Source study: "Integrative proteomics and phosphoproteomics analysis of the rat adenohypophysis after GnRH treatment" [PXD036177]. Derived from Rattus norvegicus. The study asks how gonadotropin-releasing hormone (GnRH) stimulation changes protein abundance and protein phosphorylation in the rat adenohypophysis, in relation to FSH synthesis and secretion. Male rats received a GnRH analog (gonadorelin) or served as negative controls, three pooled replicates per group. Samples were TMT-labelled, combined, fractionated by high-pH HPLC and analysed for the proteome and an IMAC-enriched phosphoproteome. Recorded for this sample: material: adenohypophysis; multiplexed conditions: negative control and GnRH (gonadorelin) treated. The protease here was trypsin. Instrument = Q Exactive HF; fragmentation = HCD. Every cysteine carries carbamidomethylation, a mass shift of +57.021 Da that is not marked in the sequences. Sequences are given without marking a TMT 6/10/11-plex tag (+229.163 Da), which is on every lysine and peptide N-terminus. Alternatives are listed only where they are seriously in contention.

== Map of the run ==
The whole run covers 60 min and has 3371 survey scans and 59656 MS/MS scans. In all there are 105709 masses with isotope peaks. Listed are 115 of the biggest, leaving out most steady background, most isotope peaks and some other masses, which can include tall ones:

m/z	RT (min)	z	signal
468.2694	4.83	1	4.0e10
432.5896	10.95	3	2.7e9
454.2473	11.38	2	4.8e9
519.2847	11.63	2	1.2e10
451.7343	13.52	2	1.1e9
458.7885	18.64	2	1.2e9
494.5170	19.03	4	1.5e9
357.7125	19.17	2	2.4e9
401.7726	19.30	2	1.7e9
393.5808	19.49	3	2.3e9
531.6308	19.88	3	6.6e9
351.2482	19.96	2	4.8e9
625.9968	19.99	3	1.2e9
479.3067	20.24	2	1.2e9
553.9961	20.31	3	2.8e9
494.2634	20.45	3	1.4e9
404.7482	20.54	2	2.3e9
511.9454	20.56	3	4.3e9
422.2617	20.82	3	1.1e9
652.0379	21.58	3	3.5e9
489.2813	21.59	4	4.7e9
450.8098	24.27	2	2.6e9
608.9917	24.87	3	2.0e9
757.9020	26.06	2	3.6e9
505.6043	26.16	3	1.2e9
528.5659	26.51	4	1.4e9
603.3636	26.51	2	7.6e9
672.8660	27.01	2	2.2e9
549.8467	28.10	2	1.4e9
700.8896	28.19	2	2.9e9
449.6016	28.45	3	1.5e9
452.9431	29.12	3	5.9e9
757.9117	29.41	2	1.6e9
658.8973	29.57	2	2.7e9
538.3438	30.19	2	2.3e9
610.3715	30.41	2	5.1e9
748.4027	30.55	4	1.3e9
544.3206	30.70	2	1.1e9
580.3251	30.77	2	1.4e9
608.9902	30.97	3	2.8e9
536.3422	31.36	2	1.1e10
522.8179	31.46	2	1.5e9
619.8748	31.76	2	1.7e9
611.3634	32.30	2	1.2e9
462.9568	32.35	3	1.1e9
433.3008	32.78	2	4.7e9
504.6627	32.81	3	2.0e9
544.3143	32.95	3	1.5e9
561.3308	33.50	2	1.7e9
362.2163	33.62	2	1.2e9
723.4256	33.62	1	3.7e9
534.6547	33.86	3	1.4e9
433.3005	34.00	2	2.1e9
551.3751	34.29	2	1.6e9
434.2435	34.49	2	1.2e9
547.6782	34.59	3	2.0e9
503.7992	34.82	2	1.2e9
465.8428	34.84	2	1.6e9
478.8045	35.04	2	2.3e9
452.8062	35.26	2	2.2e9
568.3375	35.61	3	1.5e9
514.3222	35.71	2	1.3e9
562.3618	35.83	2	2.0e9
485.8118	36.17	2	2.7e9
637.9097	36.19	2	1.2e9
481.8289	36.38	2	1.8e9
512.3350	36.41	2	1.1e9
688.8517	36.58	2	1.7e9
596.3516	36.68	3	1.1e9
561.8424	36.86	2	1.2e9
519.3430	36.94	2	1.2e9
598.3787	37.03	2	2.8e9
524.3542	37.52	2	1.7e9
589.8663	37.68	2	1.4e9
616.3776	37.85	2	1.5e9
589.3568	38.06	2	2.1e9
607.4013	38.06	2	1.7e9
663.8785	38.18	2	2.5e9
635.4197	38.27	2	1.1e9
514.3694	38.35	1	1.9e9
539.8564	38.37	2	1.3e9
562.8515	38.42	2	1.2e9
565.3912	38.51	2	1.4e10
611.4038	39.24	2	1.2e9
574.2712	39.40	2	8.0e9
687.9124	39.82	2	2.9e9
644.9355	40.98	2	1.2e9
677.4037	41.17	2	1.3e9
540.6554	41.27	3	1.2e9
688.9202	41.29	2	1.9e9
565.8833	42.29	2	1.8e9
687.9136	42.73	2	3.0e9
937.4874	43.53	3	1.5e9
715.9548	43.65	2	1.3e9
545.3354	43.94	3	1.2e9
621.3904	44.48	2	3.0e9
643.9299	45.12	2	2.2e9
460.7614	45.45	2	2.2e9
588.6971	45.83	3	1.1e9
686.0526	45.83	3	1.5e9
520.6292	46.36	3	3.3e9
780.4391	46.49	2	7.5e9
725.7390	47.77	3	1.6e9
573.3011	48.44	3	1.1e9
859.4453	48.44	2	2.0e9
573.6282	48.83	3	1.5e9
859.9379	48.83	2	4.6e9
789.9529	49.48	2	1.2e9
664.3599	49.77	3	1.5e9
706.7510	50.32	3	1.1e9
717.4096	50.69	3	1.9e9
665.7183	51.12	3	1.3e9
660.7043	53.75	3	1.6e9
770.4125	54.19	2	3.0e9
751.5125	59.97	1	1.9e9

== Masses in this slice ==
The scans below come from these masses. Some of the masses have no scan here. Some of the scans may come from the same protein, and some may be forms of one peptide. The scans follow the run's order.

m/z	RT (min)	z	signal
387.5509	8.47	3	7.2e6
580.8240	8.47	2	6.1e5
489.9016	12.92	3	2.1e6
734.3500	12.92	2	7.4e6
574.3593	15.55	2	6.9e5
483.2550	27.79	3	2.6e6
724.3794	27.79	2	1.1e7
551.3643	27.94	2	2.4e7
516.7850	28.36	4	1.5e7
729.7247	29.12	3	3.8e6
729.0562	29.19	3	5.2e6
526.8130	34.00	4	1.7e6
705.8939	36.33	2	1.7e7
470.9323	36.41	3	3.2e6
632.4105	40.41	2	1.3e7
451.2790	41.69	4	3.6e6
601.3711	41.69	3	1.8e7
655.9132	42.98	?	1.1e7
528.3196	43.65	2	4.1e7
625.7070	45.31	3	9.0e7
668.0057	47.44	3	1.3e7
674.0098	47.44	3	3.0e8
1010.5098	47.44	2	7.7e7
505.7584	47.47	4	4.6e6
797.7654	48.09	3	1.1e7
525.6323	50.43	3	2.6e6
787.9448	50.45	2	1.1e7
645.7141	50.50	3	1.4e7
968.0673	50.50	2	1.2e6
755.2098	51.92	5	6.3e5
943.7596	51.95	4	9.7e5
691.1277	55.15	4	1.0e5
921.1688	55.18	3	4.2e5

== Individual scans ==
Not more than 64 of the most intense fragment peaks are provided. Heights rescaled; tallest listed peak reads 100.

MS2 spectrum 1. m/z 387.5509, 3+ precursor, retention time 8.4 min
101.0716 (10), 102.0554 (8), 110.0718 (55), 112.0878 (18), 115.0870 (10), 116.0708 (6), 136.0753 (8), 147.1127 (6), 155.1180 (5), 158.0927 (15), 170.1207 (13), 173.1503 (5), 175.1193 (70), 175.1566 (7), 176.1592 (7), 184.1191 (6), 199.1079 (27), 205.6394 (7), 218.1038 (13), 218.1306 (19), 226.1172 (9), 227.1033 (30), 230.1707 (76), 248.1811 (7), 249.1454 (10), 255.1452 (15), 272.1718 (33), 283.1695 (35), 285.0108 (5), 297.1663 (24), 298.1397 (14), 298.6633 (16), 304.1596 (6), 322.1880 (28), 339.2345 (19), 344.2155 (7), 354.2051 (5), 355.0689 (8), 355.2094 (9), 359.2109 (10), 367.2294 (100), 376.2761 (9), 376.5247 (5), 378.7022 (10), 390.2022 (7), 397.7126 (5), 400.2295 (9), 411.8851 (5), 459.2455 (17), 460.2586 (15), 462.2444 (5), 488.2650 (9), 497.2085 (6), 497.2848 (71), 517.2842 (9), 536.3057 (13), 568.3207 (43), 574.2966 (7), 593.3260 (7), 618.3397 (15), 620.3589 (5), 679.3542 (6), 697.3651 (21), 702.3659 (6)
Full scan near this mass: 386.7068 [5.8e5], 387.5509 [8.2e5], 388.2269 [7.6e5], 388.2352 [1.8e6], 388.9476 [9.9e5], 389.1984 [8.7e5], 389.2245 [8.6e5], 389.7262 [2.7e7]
Leading candidate: HPEAPQPR
Confidence in the match: firm
Peak identities: y1 = 175.1193 | y2 = 272.1718 | y3 = 400.2295 | y4 = 497.2848 | y4^2 = 249.1454 | y5 = 568.3207 | y6 = 697.3651 | y7^2 = 397.7126 | b1 = 367.2294 | b1^2 = 184.1191 | b3 = 593.3260 | b3^2 = 297.1663 | y1-17 = 158.0927 | y2-17 = 255.1452 | y6-18 = 679.3542 | a1 = 339.2345 | int PE-28 = 199.1079 | int PQ = 226.1172 | int PE = 227.1033 | int PEA = 298.1397 | imm(Q) = 101.0716 | imm(E) = 102.0554 | imm(H) = 110.0718 | imm(R-17) = 112.0878 | whole tag = 230.1707

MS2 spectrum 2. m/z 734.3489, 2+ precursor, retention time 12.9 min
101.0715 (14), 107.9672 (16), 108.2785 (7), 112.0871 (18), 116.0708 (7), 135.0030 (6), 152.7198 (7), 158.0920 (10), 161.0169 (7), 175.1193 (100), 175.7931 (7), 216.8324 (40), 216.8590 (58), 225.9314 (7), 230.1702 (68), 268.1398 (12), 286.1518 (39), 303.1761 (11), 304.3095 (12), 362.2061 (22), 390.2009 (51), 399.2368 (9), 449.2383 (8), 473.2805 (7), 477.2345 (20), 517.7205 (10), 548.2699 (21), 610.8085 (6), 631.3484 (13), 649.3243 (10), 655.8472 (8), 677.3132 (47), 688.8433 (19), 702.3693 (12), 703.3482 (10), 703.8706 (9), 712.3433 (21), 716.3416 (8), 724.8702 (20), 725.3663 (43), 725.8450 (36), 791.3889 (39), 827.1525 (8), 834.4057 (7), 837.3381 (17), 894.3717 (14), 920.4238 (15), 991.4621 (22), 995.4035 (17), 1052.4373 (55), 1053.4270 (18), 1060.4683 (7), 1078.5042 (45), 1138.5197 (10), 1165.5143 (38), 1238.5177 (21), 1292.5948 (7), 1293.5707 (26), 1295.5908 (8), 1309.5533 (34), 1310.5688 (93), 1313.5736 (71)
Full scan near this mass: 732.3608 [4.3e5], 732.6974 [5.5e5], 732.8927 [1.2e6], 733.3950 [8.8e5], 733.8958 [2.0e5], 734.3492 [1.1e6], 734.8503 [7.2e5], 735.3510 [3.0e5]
Leading candidate: CSAECGTGIQR
Confidence in the match: firm
Peak identities: y1 = 175.1193 | y2 = 303.1761 | y4 = 473.2805 | y6 = 631.3484 | y7 = 791.3889 | y8 = 920.4238 | y9 = 991.4621 | y10 = 1078.5042 | b1 = 390.2009 | b2 = 477.2345 | b3 = 548.2699 | b4 = 677.3132 | b5 = 837.3381 | b6 = 894.3717 | b7 = 995.4035 | b8 = 1052.4373 | b9 = 1165.5143 | b10 = 1293.5707 | y1-17 = 158.0920 | y2-17 = 286.1518 | y3-17 = 399.2368 | y10-18 = 1060.4683 | a1 = 362.2061 | a2 = 449.2383 | precursor-17^2 = 725.8450 | imm(Q) = 101.0715 | imm(R-17) = 112.0871 | whole tag = 230.1702

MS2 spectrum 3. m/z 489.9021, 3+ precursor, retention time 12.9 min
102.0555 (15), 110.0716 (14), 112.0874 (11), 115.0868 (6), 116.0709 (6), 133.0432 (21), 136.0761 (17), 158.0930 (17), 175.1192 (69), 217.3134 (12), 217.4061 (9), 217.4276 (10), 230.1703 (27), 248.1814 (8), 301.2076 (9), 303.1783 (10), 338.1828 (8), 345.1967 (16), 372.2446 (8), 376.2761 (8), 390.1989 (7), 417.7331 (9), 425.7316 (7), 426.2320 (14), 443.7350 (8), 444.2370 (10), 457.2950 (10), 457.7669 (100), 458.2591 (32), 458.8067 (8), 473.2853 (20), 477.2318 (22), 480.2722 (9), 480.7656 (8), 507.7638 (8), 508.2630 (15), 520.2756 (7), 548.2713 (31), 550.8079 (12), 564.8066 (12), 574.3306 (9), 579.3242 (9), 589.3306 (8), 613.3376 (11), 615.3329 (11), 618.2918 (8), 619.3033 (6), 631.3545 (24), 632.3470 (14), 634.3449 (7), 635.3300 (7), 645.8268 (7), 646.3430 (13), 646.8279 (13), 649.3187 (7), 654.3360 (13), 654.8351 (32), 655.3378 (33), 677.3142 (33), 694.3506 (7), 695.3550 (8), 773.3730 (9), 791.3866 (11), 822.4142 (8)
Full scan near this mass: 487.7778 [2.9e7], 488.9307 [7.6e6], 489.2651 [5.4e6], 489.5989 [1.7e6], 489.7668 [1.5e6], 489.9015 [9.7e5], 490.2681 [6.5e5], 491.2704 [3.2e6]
The same neutral mass as scan 2, in a different charge state and at about the same time. The peaks in common include that scan's b2, b3, b4, y1, y2, y4, y6 and y7.
Leading candidate: CSAECGTGIQR
Confidence in the match: firm
Peak identities: y1 = 175.1192 | y2 = 303.1783 | y4 = 473.2853 | y5 = 574.3306 | y6 = 631.3545 | y7 = 791.3866 | b1 = 390.1989 | b2 = 477.2318 | b3 = 548.2713 | b4 = 677.3142 | y1-17 = 158.0930 | y6-18 = 613.3376 | y7-18 = 773.3730 | a3 = 520.2756 | a4 = 649.3187 | imm(E) = 102.0555 | imm(R-17) = 112.0874 | imm(C(cam)) = 133.0432 | whole tag = 230.1703

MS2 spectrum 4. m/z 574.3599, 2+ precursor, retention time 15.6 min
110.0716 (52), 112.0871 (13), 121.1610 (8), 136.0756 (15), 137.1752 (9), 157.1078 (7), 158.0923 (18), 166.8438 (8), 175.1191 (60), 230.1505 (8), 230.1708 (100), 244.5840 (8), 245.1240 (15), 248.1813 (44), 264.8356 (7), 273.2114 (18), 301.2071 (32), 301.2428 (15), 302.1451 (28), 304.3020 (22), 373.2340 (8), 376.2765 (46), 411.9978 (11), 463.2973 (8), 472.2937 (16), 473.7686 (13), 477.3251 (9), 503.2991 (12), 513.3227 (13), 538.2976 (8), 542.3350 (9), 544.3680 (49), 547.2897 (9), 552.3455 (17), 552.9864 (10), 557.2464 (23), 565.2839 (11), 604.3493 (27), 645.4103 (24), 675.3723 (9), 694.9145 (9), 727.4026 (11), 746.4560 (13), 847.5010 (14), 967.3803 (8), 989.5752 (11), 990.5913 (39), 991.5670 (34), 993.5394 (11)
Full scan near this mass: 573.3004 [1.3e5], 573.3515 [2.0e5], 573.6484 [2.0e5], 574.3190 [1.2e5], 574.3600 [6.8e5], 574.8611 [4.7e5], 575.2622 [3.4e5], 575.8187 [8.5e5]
Leading candidate: ATTTPAK
Confidence in the match: firm
Peak identities: y1 = 376.2765 | y3 = 544.3680 | y4 = 645.4103 | y5 = 746.4560 | y6 = 847.5010 | b1 = 301.2071 | b3 = 503.2991 | b4 = 604.3493 | a1 = 273.2114 | whole tag = 230.1708

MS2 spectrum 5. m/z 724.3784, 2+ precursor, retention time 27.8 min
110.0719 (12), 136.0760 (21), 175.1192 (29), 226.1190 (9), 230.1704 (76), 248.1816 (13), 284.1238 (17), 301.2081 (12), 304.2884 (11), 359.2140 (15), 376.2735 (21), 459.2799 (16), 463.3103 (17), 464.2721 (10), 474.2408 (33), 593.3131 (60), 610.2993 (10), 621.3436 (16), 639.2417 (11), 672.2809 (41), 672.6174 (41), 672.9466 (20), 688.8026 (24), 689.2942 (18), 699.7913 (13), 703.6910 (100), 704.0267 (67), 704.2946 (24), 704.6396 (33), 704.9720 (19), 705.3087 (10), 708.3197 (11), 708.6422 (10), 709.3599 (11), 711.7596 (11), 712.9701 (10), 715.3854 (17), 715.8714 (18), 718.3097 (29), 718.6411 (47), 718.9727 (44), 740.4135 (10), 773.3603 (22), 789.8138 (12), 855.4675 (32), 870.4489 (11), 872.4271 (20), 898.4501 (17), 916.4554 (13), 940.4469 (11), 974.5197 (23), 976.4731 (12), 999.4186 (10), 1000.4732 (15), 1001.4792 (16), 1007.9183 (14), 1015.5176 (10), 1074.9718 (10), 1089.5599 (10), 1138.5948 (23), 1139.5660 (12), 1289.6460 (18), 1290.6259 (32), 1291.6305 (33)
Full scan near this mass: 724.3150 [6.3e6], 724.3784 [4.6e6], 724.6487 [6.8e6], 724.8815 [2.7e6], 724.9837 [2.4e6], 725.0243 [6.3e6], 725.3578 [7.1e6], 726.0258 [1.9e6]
Leading candidate: EDSFNYSK
Confidence in the match: good
Peak identities: y1 = 376.2735 | y2 = 463.3103 | y4 = 740.4135 | y6 = 974.5197 | y7 = 1089.5599 | b1 = 359.2140 | b2 = 474.2408 | y5-17 = 870.4489 | precursor-17^2 = 715.8714 | imm(Y) = 136.0760 | whole tag = 230.1704

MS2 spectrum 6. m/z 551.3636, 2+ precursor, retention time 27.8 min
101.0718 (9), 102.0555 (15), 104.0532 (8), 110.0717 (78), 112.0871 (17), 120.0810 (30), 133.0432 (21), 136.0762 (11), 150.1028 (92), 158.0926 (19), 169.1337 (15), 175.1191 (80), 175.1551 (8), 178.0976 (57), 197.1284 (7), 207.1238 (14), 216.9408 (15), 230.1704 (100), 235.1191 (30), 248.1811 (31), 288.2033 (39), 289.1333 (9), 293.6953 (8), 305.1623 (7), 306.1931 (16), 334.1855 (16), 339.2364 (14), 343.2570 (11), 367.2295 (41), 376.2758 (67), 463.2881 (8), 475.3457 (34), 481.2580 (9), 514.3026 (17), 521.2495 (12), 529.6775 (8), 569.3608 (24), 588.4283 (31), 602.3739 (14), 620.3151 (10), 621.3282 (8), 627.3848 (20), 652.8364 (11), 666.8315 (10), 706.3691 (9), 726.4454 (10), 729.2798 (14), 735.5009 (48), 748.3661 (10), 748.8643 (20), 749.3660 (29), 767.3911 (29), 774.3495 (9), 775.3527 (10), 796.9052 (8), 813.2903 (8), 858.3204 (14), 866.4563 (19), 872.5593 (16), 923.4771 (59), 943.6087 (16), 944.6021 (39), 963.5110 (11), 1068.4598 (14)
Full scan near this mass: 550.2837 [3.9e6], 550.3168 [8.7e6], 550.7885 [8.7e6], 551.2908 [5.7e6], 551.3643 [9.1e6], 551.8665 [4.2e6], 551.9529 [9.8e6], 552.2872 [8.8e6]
Leading candidate: unassigned

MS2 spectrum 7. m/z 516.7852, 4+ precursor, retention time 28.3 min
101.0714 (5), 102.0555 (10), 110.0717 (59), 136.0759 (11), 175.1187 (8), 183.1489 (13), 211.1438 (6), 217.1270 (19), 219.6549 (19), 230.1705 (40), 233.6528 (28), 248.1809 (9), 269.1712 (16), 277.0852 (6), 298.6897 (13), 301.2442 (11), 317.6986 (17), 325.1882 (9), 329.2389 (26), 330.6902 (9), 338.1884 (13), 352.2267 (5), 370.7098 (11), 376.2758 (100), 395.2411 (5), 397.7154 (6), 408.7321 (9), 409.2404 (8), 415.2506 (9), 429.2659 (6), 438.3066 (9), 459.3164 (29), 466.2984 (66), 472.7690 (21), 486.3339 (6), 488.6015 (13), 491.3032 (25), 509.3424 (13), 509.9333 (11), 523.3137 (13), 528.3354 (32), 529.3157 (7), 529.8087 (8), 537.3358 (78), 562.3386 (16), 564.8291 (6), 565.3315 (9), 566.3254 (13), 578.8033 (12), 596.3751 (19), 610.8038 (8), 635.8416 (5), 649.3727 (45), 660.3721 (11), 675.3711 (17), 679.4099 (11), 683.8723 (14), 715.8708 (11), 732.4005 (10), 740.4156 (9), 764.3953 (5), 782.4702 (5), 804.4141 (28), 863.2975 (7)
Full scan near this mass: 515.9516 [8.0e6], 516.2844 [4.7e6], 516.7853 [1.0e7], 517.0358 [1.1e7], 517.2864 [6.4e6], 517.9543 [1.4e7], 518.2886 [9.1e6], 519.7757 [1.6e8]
Leading candidate: VHAPPINMESVHM[+15.9949]K
Confidence in the match: firm
Peak identities: y1 = 376.2758 | y2 = 523.3137 | y3 = 660.3721 | y3^2 = 330.6902 | y8^2 = 610.8038 | y10^2 = 715.8708 | y11^2 = 764.3953 | y11^3 = 509.9333 | b1 = 329.2389 | b2 = 466.2984 | b2^2 = 233.6528 | b3 = 537.3358 | b3^2 = 269.1712 | b4^2 = 317.6986 | y2-64 = 459.3164 | y3-64 = 596.3751 | y3-64^2 = 298.6897 | y5-64 = 782.4702 | y8-64^2 = 578.8033 | y10-64^2 = 683.8723 | y11-64^2 = 732.4005 | a1 = 301.2442 | a2 = 438.3066 | a3 = 509.3424 | int PI-28 = 183.1489 | int PI = 211.1438 | int PIN = 325.1882 | imm(E) = 102.0555 | imm(H) = 110.0717 | whole tag = 230.1705

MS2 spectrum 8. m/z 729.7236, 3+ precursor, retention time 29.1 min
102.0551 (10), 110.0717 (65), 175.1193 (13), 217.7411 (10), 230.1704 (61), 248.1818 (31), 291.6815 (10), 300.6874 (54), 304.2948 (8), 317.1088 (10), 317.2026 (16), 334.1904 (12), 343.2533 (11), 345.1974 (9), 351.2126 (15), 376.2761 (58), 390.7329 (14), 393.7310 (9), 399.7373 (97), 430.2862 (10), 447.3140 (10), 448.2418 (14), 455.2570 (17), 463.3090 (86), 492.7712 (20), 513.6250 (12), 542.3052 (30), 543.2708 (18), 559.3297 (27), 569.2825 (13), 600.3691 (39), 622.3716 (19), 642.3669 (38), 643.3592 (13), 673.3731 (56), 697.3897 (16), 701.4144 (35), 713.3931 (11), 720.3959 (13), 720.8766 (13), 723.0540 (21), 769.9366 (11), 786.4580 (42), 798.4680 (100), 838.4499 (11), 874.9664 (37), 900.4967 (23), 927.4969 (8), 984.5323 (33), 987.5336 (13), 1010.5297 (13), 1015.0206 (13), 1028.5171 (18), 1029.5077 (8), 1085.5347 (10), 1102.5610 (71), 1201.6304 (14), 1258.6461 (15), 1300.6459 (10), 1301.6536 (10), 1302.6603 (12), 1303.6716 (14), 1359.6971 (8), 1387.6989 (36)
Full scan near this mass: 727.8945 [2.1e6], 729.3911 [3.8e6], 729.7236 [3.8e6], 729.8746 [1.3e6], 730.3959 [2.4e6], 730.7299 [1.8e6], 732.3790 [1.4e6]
Leading candidate: SLENLNSDVGEPTHSK at M+2
Confidence in the match: firm
Peak identities: y1 = 376.2761 | y2 = 463.3090 | y3 = 600.3691 | y3^2 = 300.6874 | y4 = 701.4144 | y4^2 = 351.2126 | y5 = 798.4680 | y5^2 = 399.7373 | y7 = 984.5323 | y7^2 = 492.7712 | y8^2 = 542.3052 | b1 = 317.2026 | b2 = 430.2862 | b3 = 559.3297 | b4 = 673.3731 | b5 = 786.4580 | b6 = 900.4967 | b7 = 987.5336 | b8 = 1102.5610 | b9 = 1201.6304 | b10 = 1258.6461 | b11 = 1387.6989 | y3-18^2 = 291.6815 | y5-18^2 = 390.7329 | y6-18^2 = 455.2570 | b8-17 = 1085.5347 | a11 = 1359.6971 | precursor-18^3 = 723.0540 | int NSD = 317.1088 | imm(E) = 102.0551 | imm(H) = 110.0717 | whole tag = 230.1704

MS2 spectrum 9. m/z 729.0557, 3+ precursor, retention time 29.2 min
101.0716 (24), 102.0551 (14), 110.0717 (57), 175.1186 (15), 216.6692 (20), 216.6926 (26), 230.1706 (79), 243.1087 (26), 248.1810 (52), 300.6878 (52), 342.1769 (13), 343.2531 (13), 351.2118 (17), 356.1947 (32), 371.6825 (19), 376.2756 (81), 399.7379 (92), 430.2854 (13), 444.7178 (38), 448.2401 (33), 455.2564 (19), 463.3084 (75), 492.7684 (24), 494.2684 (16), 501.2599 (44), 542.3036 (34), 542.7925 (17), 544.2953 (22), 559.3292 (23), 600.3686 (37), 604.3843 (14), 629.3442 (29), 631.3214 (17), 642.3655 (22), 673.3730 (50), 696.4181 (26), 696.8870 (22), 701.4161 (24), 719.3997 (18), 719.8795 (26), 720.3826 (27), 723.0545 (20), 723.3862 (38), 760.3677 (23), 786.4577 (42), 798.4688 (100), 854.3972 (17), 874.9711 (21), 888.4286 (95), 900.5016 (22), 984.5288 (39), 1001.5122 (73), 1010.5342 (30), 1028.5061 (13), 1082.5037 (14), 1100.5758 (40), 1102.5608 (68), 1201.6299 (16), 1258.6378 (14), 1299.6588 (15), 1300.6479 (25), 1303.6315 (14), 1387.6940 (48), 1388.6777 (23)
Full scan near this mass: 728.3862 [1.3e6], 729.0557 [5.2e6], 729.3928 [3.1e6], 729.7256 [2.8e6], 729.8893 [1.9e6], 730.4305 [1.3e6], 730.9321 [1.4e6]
Leading candidate: SLENLNSDVGEPTHSK
Confidence in the match: firm
Peak identities: y1 = 376.2756 | y2 = 463.3084 | y3 = 600.3686 | y3^2 = 300.6878 | y4 = 701.4161 | y4^2 = 351.2118 | y5 = 798.4688 | y5^2 = 399.7379 | y7 = 984.5288 | y7^2 = 492.7684 | y8^2 = 542.3036 | b2 = 430.2854 | b3 = 559.3292 | b4 = 673.3730 | b5 = 786.4577 | b6 = 900.5016 | b8 = 1102.5608 | b9 = 1201.6299 | b11 = 1387.6940 | y6-18^2 = 455.2564 | precursor-18^3 = 723.0545 | precursor-17^3 = 723.3862 | int NLN = 342.1769 | imm(E) = 102.0551 | imm(H) = 110.0717 | whole tag = 230.1706

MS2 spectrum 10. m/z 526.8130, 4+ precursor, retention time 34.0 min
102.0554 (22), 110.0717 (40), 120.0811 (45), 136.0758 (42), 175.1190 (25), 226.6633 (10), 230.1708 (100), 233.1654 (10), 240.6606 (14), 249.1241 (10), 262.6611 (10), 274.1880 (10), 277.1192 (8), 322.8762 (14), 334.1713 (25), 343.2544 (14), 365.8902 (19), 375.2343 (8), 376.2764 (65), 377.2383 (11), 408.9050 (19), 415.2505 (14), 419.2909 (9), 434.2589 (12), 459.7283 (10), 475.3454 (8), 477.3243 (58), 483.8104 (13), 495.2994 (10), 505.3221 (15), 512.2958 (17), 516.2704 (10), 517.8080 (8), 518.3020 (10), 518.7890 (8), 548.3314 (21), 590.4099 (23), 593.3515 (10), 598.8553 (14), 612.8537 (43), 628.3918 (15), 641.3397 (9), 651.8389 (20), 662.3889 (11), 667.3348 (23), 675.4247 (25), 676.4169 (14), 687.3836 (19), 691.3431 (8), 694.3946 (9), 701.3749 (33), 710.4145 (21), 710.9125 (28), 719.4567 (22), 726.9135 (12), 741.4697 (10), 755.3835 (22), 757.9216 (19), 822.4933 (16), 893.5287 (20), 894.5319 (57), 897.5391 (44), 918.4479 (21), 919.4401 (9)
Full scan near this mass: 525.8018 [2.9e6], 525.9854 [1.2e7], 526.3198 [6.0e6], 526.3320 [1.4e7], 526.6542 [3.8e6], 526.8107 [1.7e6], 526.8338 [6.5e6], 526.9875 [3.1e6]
Leading candidate: GQHDPDRPIGVLLTK
Confidence in the match: firm
Peak identities: y1 = 376.2764 | y2 = 477.3243 | y3 = 590.4099 | y11^2 = 719.4567 | b2 = 415.2505 | b4 = 667.3348 | b4^2 = 334.1713 | b10^2 = 651.8389 | b11^2 = 701.3749 | b12^2 = 757.9216 | imm(H) = 110.0717 | whole tag = 230.1708
Looks chimeric with: LHKEEEVEFLYNEHTVR (5+, m/z 526.89): y1 = 175.1190 | y2 = 274.1880 | y3 = 375.2343 | y4 = 512.2958 | y5 = 641.3397 | y6 = 755.3835 | y7 = 918.4479

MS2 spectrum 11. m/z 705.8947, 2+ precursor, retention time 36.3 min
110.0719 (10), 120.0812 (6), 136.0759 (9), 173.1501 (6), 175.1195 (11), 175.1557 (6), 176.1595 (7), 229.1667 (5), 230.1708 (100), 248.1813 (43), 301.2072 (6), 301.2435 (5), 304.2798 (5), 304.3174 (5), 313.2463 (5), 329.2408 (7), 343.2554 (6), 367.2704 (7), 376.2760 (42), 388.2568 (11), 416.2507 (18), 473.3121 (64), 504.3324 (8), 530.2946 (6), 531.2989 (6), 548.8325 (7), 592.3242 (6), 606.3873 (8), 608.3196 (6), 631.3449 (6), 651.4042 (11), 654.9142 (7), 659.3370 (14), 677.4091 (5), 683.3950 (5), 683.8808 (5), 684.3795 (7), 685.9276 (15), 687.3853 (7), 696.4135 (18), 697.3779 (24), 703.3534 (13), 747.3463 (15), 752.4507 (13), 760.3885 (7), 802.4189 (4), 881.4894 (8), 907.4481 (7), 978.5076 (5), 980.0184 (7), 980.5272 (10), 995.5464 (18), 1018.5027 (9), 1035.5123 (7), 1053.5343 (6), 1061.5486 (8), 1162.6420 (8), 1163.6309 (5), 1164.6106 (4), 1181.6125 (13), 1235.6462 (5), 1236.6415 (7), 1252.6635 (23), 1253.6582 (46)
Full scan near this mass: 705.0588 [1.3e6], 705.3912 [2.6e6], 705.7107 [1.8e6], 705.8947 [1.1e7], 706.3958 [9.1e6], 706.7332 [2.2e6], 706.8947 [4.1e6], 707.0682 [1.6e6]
Leading candidate: WNETFQK
Confidence in the match: firm
Peak identities: y1 = 376.2760 | y2 = 504.3324 | y3 = 651.4042 | y4 = 752.4507 | y5 = 881.4894 | y6 = 995.5464 | b1 = 416.2507 | b2 = 530.2946 | b3 = 659.3370 | b4 = 760.3885 | b5 = 907.4481 | b6 = 1035.5123 | y6-17 = 978.5076 | a1 = 388.2568 | a3 = 631.3449 | precursor-17^2 = 697.3779 | imm(F) = 120.0812 | whole tag = 230.1708

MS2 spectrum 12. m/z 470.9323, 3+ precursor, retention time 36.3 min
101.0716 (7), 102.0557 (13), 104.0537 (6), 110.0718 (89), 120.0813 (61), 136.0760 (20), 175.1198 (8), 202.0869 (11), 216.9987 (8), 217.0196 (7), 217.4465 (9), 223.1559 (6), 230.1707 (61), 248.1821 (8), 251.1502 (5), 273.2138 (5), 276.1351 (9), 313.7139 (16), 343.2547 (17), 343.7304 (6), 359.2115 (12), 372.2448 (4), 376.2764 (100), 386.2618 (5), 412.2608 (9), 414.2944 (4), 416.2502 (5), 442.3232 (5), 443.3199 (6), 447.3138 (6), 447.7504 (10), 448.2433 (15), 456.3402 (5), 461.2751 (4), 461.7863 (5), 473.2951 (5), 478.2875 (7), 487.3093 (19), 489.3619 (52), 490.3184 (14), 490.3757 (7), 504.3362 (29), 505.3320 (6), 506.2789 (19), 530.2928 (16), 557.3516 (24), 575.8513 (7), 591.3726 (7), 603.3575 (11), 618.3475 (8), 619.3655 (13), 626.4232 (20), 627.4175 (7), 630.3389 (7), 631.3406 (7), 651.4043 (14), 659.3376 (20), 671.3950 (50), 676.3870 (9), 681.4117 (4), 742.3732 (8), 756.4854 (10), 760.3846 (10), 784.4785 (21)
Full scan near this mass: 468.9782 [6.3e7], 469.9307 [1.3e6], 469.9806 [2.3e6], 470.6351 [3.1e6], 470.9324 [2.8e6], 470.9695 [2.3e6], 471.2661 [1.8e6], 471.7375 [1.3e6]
Same neutral mass as scan 11, at another charge and at about the same time. Shared peaks include that scan's b1, b2, b3, b4, y1, y2 and y3.
Leading candidate: WNETFQK
Confidence in the match: firm
Peak identities: y1 = 376.2764 | y2 = 504.3362 | y3 = 651.4043 | b1 = 416.2502 | b2 = 530.2928 | b3 = 659.3376 | b4 = 760.3846 | y2-17 = 487.3093 | b4-18 = 742.3732 | a3 = 631.3406 | imm(Q) = 101.0716 | imm(E) = 102.0557 | imm(F) = 120.0813 | whole tag = 230.1707
Looks chimeric with: LVDNIHIK (3+, m/z 470.64): b2 = 442.3232 | y2 = 489.3619 | b3 = 557.3516 | y3 = 626.4232 | b4 = 671.3950 | b5 = 784.4785

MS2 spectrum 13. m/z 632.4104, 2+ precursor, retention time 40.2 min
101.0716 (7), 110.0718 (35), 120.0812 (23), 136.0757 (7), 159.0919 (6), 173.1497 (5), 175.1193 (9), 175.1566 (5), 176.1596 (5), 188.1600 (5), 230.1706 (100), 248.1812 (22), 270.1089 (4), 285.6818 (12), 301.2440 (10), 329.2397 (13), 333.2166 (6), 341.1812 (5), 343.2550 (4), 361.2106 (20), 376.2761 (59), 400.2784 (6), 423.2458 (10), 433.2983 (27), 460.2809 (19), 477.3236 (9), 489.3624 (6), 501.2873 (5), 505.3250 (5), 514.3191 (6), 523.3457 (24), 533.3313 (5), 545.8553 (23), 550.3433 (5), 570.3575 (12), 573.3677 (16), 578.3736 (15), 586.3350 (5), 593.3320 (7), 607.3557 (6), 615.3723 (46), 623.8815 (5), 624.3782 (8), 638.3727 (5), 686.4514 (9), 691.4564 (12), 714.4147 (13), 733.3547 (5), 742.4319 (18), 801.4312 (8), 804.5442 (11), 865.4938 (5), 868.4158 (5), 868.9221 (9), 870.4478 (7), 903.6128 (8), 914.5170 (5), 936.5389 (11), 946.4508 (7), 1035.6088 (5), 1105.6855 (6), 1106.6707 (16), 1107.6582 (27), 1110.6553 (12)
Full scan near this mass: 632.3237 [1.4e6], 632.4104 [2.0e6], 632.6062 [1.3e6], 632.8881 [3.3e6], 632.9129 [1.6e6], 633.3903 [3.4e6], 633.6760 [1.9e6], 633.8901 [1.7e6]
Leading candidate: MVLITTK
Confidence in the match: fair
Alternative assignments: MVIITTK (speculative)
These differ only by I and L, which have the same mass.
Peak identities for the leading candidate: y1 = 376.2761 | y2 = 477.3236 | y3 = 578.3736 | y4 = 691.4564 | y5 = 804.5442 | y6 = 903.6128 | b1 = 361.2106 | b2 = 460.2809 | b3 = 573.3677 | b4 = 686.4514 | a1 = 333.2166 | whole tag = 230.1706

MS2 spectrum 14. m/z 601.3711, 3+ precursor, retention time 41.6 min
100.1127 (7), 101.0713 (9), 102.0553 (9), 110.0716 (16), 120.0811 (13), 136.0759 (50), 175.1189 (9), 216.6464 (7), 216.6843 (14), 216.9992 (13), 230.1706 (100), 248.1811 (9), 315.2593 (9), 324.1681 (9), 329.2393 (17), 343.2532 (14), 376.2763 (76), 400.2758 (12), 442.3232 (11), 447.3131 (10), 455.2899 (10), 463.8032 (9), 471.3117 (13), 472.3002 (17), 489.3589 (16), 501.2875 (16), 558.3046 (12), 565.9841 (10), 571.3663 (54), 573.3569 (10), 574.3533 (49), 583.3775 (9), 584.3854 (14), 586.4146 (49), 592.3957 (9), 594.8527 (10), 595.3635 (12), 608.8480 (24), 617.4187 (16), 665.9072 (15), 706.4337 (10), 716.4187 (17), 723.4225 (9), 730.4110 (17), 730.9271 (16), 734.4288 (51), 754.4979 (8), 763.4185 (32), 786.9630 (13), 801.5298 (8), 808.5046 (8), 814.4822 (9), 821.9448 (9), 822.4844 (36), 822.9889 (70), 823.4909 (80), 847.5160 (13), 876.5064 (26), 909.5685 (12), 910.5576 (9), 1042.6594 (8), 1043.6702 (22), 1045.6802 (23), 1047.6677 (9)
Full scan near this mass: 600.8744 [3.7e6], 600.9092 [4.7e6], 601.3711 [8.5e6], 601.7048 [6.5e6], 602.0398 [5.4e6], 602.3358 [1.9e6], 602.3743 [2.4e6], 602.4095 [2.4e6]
Leading candidate: LEQYLPSRPLK
Confidence in the match: firm
Peak identities: y1 = 376.2763 | y2 = 489.3589 | y3 = 586.4146 | y6^2 = 463.8032 | y9^2 = 665.9072 | b1 = 343.2532 | b2 = 472.3002 | b4 = 763.4185 | b5 = 876.5064 | b8^2 = 608.8480 | y6-17 = 909.5685 | y6-17^2 = 455.2899 | a1 = 315.2593 | precursor-18^3 = 595.3635 | imm(Q) = 101.0713 | imm(E) = 102.0553 | imm(Y) = 136.0759 | whole tag = 230.1706

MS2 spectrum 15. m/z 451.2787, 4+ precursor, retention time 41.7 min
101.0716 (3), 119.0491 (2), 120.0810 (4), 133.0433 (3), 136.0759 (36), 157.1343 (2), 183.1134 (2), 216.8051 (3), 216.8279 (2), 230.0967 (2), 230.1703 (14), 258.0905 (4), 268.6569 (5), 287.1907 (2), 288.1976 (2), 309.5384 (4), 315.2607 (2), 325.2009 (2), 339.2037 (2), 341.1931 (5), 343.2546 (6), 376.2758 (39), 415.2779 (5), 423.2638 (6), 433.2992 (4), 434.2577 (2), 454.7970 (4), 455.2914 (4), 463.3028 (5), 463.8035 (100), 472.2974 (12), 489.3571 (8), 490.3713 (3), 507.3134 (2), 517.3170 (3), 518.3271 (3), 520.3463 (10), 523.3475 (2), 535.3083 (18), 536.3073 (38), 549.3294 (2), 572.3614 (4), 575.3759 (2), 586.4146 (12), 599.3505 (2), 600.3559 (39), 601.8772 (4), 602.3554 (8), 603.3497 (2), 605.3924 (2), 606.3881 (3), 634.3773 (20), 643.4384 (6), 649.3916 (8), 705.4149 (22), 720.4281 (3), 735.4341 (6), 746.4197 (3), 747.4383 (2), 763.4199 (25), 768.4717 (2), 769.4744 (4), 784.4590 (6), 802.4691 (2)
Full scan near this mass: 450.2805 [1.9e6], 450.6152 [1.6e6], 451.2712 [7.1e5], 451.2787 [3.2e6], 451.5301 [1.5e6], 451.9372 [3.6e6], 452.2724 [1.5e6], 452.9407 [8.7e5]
Same neutral mass as scan 14, at another charge and at about the same time. The peaks in common include that scan's b1, b2, b4, y1, y2, y3 and y6^2.
Leading candidate: LEQYLPSRPLK
Confidence in the match: firm
Peak identities: y1 = 376.2758 | y2 = 489.3571 | y3 = 586.4146 | y5^2 = 415.2779 | y6^2 = 463.8035 | y6^3 = 309.5384 | y7^2 = 520.3463 | y8^2 = 601.8772 | b1 = 343.2546 | b2 = 472.2974 | b3 = 600.3559 | b4 = 763.4199 | y6-18^2 = 454.7970 | y6-17^2 = 455.2914 | a1 = 315.2607 | a3 = 572.3614 | int PSR = 341.1931 | imm(Q) = 101.0716 | imm(Y) = 136.0759 | whole tag = 230.1703
Looks chimeric with: FSAVALCK (3+, m/z 451.94): b3 = 535.3083 | y2 = 536.3073 | b4 = 634.3773 | y3 = 649.3916 | b5 = 705.4149 | y4 = 720.4281

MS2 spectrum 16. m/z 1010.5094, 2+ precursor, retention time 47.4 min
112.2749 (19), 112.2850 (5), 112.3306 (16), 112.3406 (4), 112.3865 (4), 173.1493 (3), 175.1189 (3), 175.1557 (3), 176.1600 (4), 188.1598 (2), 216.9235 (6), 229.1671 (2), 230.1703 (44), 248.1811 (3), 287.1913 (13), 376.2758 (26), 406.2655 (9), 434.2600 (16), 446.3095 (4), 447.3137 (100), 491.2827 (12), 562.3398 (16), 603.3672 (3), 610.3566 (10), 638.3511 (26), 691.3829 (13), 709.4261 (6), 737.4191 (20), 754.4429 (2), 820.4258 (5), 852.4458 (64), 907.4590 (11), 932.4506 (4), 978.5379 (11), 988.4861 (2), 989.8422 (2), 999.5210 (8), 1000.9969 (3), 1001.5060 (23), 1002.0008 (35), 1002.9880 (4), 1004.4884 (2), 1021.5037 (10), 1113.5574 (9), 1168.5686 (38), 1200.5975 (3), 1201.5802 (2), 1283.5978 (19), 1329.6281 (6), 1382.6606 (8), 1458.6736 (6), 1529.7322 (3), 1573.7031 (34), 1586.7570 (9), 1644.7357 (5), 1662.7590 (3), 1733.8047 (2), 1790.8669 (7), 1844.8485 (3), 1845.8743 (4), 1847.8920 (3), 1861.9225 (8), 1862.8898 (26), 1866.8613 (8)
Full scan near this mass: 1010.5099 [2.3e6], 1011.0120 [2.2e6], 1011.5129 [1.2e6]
Leading candidate: GFGFVDFNSEEDAK
Confidence in the match: firm
Peak identities: y1 = 376.2758 | y2 = 447.3137 | y3 = 562.3398 | y4 = 691.3829 | y5 = 820.4258 | y6 = 907.4590 | y7 = 1021.5037 | y8 = 1168.5686 | y9 = 1283.5978 | y10 = 1382.6606 | y11 = 1529.7322 | y12 = 1586.7570 | b1 = 287.1913 | b2 = 434.2600 | b3 = 491.2827 | b4 = 638.3511 | b5 = 737.4191 | b6 = 852.4458 | b7 = 999.5210 | b8 = 1113.5574 | b9 = 1200.5975 | b10 = 1329.6281 | b11 = 1458.6736 | b12 = 1573.7031 | b13 = 1644.7357 | a2 = 406.2655 | a4 = 610.3566 | a5 = 709.4261 | precursor-18^2 = 1001.5060 | precursor-17^2 = 1002.0008 | whole tag = 230.1703

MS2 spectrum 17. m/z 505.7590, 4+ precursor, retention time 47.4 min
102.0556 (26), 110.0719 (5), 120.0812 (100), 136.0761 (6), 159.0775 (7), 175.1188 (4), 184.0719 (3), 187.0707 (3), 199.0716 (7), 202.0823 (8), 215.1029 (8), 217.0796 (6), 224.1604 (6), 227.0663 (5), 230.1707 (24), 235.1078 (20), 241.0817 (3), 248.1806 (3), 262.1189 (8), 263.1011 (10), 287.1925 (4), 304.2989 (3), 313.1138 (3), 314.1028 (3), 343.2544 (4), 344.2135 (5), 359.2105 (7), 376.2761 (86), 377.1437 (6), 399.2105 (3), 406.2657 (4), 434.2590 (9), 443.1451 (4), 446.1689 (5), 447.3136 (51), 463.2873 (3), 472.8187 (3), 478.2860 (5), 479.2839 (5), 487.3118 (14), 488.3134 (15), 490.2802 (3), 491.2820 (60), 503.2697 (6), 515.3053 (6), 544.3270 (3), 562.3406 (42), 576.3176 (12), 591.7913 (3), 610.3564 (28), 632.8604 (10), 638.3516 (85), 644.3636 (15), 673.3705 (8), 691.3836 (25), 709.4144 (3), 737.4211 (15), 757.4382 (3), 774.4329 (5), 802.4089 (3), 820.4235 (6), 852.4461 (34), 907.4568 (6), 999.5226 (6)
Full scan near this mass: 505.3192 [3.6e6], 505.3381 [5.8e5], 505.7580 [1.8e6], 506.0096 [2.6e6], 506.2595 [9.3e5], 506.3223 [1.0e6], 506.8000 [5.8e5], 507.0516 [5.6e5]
The same neutral mass as scan 16, in a different charge state and at about the same time. The peaks in common include scan 16's b6, b7, y1, y2, y3, y4, y5 and y6.
Leading candidate: GFGFVDFNSEEDAK
Confidence in the match: firm
Peak identities: y1 = 376.2761 | y2 = 447.3136 | y2^2 = 224.1604 | y3 = 562.3406 | y4 = 691.3836 | y5 = 820.4235 | y6 = 907.4568 | b1 = 287.1925 | b2 = 434.2590 | b3 = 491.2820 | b4 = 638.3516 | b5 = 737.4211 | b6 = 852.4461 | b7 = 999.5226 | y3-18 = 544.3270 | y4-18 = 673.3705 | y5-18 = 802.4089 | a2 = 406.2657 | a3 = 463.2873 | a4 = 610.3564 | int DA-28 = 159.0775 | int NS-18 = 184.0719 | int DA = 187.0707 | int NS = 202.0823 | int VD = 215.1029 | int DF-28 = 235.1078 | int FN = 262.1189 | int DF = 263.1011 | int DFN = 377.1437 | imm(E) = 102.0556 | imm(F) = 120.0812 | whole tag = 230.1707

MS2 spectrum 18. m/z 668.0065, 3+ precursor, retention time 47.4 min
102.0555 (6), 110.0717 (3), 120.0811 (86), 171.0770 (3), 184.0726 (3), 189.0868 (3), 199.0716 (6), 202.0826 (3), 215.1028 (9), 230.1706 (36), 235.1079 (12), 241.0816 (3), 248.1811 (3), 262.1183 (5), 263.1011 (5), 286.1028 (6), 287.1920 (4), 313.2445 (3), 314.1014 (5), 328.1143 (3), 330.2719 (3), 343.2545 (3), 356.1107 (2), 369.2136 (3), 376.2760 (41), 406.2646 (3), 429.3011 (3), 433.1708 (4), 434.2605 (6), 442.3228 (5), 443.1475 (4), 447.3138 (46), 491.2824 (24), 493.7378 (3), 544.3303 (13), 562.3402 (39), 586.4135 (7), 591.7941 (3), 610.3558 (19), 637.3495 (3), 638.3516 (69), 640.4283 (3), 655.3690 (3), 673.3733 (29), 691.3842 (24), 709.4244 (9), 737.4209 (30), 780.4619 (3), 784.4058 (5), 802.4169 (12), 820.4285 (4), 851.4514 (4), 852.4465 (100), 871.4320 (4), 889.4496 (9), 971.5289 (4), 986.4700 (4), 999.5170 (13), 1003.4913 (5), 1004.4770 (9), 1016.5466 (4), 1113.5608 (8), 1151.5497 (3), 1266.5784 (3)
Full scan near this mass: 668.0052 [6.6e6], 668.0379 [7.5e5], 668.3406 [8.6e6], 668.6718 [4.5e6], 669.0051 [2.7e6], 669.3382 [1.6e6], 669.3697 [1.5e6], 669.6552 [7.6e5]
Compared with scan 16, this peptide measures about 18.01 Da lighter. Shared peaks include that scan's b6, b7, b8, y1, y2, y3, y4 and y5. Moved by the same mass: scan 16's y6 to 889.4496, y7 to 1003.4913.
Leading candidate: GFGFVDFNS[-18.0106]EEDAK
Confidence in the match: fair
Alternative assignments: GFGFVDFNSE[-18.0106]EDAK (speculative)
Localization is not certain.
Peak identities for the leading candidate: y1 = 376.2760 | y2 = 447.3138 | y3 = 562.3402 | y4 = 691.3842 | y5 = 820.4285 | y6 = 889.4496 | y7 = 1003.4913 | b1 = 287.1920 | b2 = 434.2605 | b3 = 491.2824 | b4 = 638.3516 | b5 = 737.4209 | b6 = 852.4465 | b7 = 999.5170 | b8 = 1113.5608 | y2-18 = 429.3011 | y3-18 = 544.3303 | y4-18 = 673.3733 | y5-18 = 802.4169 | y6-18 = 871.4320 | y7-17 = 986.4700 | y7-17^2 = 493.7378 | a2 = 406.2646 | a4 = 610.3558 | a5 = 709.4244 | int S[-18.0106]E-28 = 171.0770 | int NS[-18.0106] = 184.0726 | int S[-18.0106]E = 199.0716 | int VD = 215.1028 | int DF-28 = 235.1079 | int FN = 262.1183 | int DF = 263.1011 | int S[-18.0106]EE = 328.1143 | imm(E) = 102.0555 | imm(F) = 120.0811 | whole tag = 230.1706

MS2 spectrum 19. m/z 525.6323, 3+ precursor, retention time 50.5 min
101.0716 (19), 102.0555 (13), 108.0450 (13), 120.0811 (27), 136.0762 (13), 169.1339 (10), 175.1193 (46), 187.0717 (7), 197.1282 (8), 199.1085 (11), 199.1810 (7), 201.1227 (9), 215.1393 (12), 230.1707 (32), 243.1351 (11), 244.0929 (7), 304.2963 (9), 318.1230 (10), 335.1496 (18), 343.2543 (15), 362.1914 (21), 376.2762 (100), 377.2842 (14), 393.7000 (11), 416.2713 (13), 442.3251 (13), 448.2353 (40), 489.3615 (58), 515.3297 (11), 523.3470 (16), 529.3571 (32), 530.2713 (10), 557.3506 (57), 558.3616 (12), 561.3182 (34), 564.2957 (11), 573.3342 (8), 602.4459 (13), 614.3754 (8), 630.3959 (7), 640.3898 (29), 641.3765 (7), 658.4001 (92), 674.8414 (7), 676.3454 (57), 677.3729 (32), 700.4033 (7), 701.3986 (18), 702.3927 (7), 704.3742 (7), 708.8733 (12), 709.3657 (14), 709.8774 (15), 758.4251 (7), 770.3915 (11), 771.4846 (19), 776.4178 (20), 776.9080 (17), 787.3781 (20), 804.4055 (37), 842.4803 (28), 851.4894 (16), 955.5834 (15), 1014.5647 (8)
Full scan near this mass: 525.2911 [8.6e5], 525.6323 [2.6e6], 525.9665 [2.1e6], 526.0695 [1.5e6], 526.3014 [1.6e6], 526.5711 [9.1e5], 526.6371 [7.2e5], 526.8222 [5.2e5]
Leading candidate: IVDTLQDIICR
Confidence in the match: firm
Peak identities: y1 = 175.1193 | y2 = 335.1496 | y3 = 448.2353 | y4 = 561.3182 | y5 = 676.3454 | y6 = 804.4055 | b1 = 343.2543 | b2 = 442.3251 | b3 = 557.3506 | b4 = 658.4001 | b5 = 771.4846 | b7 = 1014.5647 | y2-17 = 318.1230 | y6-17 = 787.3781 | y6-18^2 = 393.7000 | b4-18 = 640.3898 | a3 = 529.3571 | int TL-18 = 197.1282 | int TL = 215.1393 | int QD = 244.0929 | imm(Q) = 101.0716 | whole tag = 230.1707

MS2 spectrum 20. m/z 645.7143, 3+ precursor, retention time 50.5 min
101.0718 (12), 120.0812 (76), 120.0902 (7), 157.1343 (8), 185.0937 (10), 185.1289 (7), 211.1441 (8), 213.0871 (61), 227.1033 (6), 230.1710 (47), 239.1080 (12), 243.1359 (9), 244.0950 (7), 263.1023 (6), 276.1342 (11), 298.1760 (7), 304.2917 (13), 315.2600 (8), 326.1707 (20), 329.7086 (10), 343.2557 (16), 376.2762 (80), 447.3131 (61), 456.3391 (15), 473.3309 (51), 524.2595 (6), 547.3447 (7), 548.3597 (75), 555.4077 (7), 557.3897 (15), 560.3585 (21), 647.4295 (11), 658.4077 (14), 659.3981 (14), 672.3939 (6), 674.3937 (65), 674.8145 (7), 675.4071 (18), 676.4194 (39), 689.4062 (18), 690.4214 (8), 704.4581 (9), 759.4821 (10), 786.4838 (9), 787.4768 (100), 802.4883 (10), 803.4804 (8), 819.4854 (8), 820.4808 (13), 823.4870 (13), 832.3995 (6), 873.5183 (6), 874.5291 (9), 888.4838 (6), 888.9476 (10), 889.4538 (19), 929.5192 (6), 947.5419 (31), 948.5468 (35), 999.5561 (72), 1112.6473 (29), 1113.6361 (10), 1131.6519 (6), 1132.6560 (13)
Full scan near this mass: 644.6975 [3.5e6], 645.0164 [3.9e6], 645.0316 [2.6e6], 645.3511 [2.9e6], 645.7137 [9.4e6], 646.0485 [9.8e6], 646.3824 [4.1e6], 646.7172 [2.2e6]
Leading candidate: LTTELPDLFQTAK
Confidence in the match: firm
Peak identities: y1 = 376.2762 | y2 = 447.3131 | y3 = 548.3597 | y4 = 676.4194 | y5 = 823.4870 | b1 = 343.2557 | b4 = 674.3937 | b5 = 787.4768 | b7 = 999.5561 | b8 = 1112.6473 | y4-18 = 658.4077 | y4-17 = 659.3981 | y4-18^2 = 329.7086 | a1 = 315.2600 | a5 = 759.4821 | int PD-28 = 185.0937 | int LP = 211.1441 | int PD = 213.0871 | int EL = 243.1359 | int FQ = 276.1342 | int LPD = 326.1707 | imm(Q) = 101.0718 | imm(F) = 120.0812 | whole tag = 230.1710
Looks chimeric with: ILTFDQLALESPK (3+, m/z 645.05): b2 = 456.3391 | y2 = 473.3309 | b3 = 557.3897 | y3 = 560.3585 | y4 = 689.4062 | b4 = 704.4581 | y5 = 802.4883 | b5 = 819.4854 | b6 = 947.5419

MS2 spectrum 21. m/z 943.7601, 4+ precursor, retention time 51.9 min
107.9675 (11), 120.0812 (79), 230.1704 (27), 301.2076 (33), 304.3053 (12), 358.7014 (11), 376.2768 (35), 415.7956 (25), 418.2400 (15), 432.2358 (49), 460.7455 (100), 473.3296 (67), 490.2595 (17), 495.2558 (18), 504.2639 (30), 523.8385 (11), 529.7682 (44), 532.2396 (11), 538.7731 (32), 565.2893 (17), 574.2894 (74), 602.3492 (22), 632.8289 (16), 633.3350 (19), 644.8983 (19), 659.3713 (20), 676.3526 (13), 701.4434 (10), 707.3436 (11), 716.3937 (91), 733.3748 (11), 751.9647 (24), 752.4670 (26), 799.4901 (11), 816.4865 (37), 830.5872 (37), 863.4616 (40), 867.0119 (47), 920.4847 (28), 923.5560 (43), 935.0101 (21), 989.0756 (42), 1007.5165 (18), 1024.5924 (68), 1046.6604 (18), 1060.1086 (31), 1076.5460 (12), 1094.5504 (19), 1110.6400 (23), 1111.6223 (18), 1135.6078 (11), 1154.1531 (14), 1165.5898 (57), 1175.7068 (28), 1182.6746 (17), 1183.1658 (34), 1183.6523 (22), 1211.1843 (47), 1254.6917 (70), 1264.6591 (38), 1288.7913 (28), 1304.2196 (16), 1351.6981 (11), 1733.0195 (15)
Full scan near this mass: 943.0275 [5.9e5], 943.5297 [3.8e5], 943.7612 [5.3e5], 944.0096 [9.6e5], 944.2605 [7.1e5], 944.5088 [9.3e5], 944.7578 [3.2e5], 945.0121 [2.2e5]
Leading candidate: APGFGGFGSSAVSGGSTAAMITETIIETDKPK
Confidence in the match: firm
Peak identities: y1 = 376.2768 | y2 = 473.3296 | y3 = 830.5872 | y3^2 = 415.7956 | y5 = 1046.6604 | y5^2 = 523.8385 | y6 = 1175.7068 | y7 = 1288.7913 | y7^2 = 644.8983 | y8^2 = 701.4434 | y9^2 = 751.9647 | y10^2 = 816.4865 | y11 = 1733.0195 | y11^2 = 867.0119 | y12^2 = 923.5560 | y13^2 = 989.0756 | y14^2 = 1024.5924 | y15^2 = 1060.1086 | y16^2 = 1110.6400 | y17^2 = 1154.1531 | y18^2 = 1182.6746 | y19^2 = 1211.1843 | y20^2 = 1254.6917 | y21^2 = 1304.2196 | b1 = 301.2076 | b4 = 602.3492 | b5 = 659.3713 | b6 = 716.3937 | b7 = 863.4616 | b8 = 920.4847 | b9 = 1007.5165 | b10 = 1094.5504 | b11 = 1165.5898 | b12 = 1264.6591 | b13 = 1351.6981 | b10-18 = 1076.5460 | imm(F) = 120.0812 | whole tag = 230.1704 | y9^2 M+1 = 752.4670

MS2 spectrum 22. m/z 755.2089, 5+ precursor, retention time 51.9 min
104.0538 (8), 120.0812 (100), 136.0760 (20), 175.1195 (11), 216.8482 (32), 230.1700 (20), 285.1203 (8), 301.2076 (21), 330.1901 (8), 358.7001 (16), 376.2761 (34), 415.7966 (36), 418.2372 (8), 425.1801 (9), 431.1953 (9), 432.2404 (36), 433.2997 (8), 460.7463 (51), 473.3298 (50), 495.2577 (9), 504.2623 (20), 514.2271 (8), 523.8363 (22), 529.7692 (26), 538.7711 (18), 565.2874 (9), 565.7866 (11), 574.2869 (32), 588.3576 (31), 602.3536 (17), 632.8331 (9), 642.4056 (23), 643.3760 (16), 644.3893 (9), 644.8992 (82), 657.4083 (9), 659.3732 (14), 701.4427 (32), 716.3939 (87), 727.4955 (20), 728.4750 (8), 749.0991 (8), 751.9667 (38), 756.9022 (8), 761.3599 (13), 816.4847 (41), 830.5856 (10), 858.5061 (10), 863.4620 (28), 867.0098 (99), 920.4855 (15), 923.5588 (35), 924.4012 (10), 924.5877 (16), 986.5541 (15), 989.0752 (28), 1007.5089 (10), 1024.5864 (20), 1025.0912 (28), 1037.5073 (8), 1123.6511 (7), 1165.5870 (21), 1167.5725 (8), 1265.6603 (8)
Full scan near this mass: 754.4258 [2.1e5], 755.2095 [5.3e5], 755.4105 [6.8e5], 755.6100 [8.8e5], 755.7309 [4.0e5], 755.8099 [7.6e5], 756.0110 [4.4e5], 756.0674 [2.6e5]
The same neutral mass as scan 21, in a different charge state and at about the same time. Recurring here: scan 21's y7^2, y8^2, y9^2, y10^2, y11^2, y12^2, y13^2 and y14^2.
Leading candidate: APGFGGFGSSAVSGGSTAAMITETIIETDKPK
Confidence in the match: firm
Peak identities: y1 = 376.2761 | y2 = 473.3298 | y3 = 830.5856 | y3^2 = 415.7966 | y5^2 = 523.8363 | y6^2 = 588.3576 | y7^2 = 644.8992 | y8^2 = 701.4427 | y9^2 = 751.9667 | y10^2 = 816.4847 | y11^2 = 867.0098 | y12^2 = 923.5588 | y13^2 = 989.0752 | y14^2 = 1024.5864 | b1 = 301.2076 | b4 = 602.3536 | b5 = 659.3732 | b6 = 716.3939 | b7 = 863.4620 | b8 = 920.4855 | b9 = 1007.5089 | b11 = 1165.5870 | y11-17^2 = 858.5061 | imm(M) = 104.0538 | imm(F) = 120.0812 | whole tag = 230.1700 | y14^2 M+1 = 1025.0912

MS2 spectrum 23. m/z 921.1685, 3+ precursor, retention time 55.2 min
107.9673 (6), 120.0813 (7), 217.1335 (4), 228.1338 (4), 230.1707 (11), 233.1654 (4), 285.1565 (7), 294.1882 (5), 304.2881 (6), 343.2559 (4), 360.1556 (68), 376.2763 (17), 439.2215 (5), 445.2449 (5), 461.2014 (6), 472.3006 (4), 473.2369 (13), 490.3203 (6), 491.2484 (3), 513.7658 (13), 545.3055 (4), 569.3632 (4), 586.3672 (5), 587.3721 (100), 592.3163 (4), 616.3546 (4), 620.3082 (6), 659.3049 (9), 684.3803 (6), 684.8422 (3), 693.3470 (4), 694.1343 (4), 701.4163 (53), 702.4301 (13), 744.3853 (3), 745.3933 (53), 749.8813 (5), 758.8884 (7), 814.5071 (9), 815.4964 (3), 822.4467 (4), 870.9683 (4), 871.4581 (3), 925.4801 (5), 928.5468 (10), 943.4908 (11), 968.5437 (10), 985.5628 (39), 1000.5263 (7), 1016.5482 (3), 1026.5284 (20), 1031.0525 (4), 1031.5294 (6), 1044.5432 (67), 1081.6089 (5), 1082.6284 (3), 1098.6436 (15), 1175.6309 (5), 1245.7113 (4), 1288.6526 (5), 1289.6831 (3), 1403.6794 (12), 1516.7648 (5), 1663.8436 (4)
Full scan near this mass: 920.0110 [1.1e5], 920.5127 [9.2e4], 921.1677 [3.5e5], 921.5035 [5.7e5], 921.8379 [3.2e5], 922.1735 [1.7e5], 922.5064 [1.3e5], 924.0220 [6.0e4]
Leading candidate: IEGSEPTTPFN[+0.9840]LFIGNLNPNK
Confidence in the match: firm
Peak identities: y1 = 376.2763 | y2 = 490.3203 | y3 = 587.3721 | y3^2 = 294.1882 | y4 = 701.4163 | y5 = 814.5071 | y6 = 928.5468 | y7 = 985.5628 | y8 = 1098.6436 | y9 = 1245.7113 | b1 = 343.2559 | b2 = 472.3006 | b4 = 616.3546 | b5 = 745.3933 | b7 = 943.4908 | b8 = 1044.5432 | b10 = 1288.6526 | b11 = 1403.6794 | b12 = 1516.7648 | b13 = 1663.8436 | y3-18 = 569.3632 | y4-17 = 684.3803 | y7-17 = 968.5437 | y8-17 = 1081.6089 | y16-17^2 = 1000.5263 | b7-18 = 925.4801 | b8-18 = 1026.5284 | a8 = 1016.5482 | int NL = 228.1338 | int IGN = 285.1565 | int PFN[+0.9840] = 360.1556 | int TPFN[+0.9840] = 461.2014 | int PFN[+0.9840]L = 473.2369 | int PFN[+0.9840]LF = 620.3082 | int PTTPFN[+0.9840] = 659.3049 | imm(F) = 120.0813 | whole tag = 230.1707

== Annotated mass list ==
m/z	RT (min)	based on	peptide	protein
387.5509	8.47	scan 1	HPEAPQPR	Adamtsl4
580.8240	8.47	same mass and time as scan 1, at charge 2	HPEAPQPR	Adamtsl4
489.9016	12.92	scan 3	CSAECGTGIQR	Adamtsl4
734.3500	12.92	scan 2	CSAECGTGIQR	Adamtsl4
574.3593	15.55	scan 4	ATTTPAK	Ncl
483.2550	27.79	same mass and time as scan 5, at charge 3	EDSFNYSK	Tjp2
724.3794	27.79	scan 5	EDSFNYSK	Tjp2
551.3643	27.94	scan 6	not assigned	-
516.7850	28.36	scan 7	VHAPPINMESVHM[+15.9949]K	Arcn1
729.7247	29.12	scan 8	SLENLNSDVGEPTHSK at M+2	Wrn
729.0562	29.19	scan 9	SLENLNSDVGEPTHSK	Wrn
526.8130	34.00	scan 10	GQHDPDRPIGVLLTK	Tjp2
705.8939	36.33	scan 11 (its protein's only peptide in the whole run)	WNETFQK	Sdr39u1 (rests on one peptide)
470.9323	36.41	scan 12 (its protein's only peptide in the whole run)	WNETFQK	Sdr39u1 (rests on one peptide)
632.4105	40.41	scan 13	MVLITTK (I or L uncertain)	Arcn1
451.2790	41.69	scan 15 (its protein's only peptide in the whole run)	LEQYLPSRPLK	Chkb (rests on one peptide)
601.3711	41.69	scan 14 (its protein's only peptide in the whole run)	LEQYLPSRPLK	Chkb (rests on one peptide)
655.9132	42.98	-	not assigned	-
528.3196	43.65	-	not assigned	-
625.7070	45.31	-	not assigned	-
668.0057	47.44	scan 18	GFGFVDFNS[-18.0106]EEDAK (site uncertain)	Ncl
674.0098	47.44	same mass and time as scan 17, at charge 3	GFGFVDFNSEEDAK	Ncl
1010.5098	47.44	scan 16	GFGFVDFNSEEDAK	Ncl
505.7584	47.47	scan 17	GFGFVDFNSEEDAK	Ncl
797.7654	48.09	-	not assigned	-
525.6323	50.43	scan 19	IVDTLQDIICR	Scfd2
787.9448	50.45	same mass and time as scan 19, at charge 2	IVDTLQDIICR	Scfd2
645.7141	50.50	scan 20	LTTELPDLFQTAK	Tjp2
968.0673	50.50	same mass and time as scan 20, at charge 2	LTTELPDLFQTAK	Tjp2
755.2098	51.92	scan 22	APGFGGFGSSAVSGGSTAAMITETIIETDKPK	Arcn1
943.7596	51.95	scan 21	APGFGGFGSSAVSGGSTAAMITETIIETDKPK	Arcn1
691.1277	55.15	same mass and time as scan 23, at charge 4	IEGSEPTTPFN[+0.9840]LFIGNLNPNK	Ncl
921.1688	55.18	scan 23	IEGSEPTTPFN[+0.9840]LFIGNLNPNK	Ncl

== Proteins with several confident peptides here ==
- Scans 1, 2 and 3: 2 peptides of ADAMTS-like protein 4 (Adamtsl4, Q4FZU4). These scans cover residues 85-92 and 812-822 of its 1030 residues.
- Scans 4, 16, 17, 18 and 23: 3 peptides of Nucleolin (Ncl, P13383). These scans cover residues 56-62, 302-322 and 614-627 of its 713 residues.
- Scans 5, 10 and 20: 3 peptides of Tight junction protein 2 (Tjp2, A0ABK0LFN1). These scans cover residues 346-360, 795-807 and 1052-1059 of its 1234 residues.
- Scans 7, 13, 21 and 22: 3 peptides of Coatomer subunit delta (Arcn1, Q66H80). These scans cover residues 66-72, 180-211 and 264-277 of its 511 residues.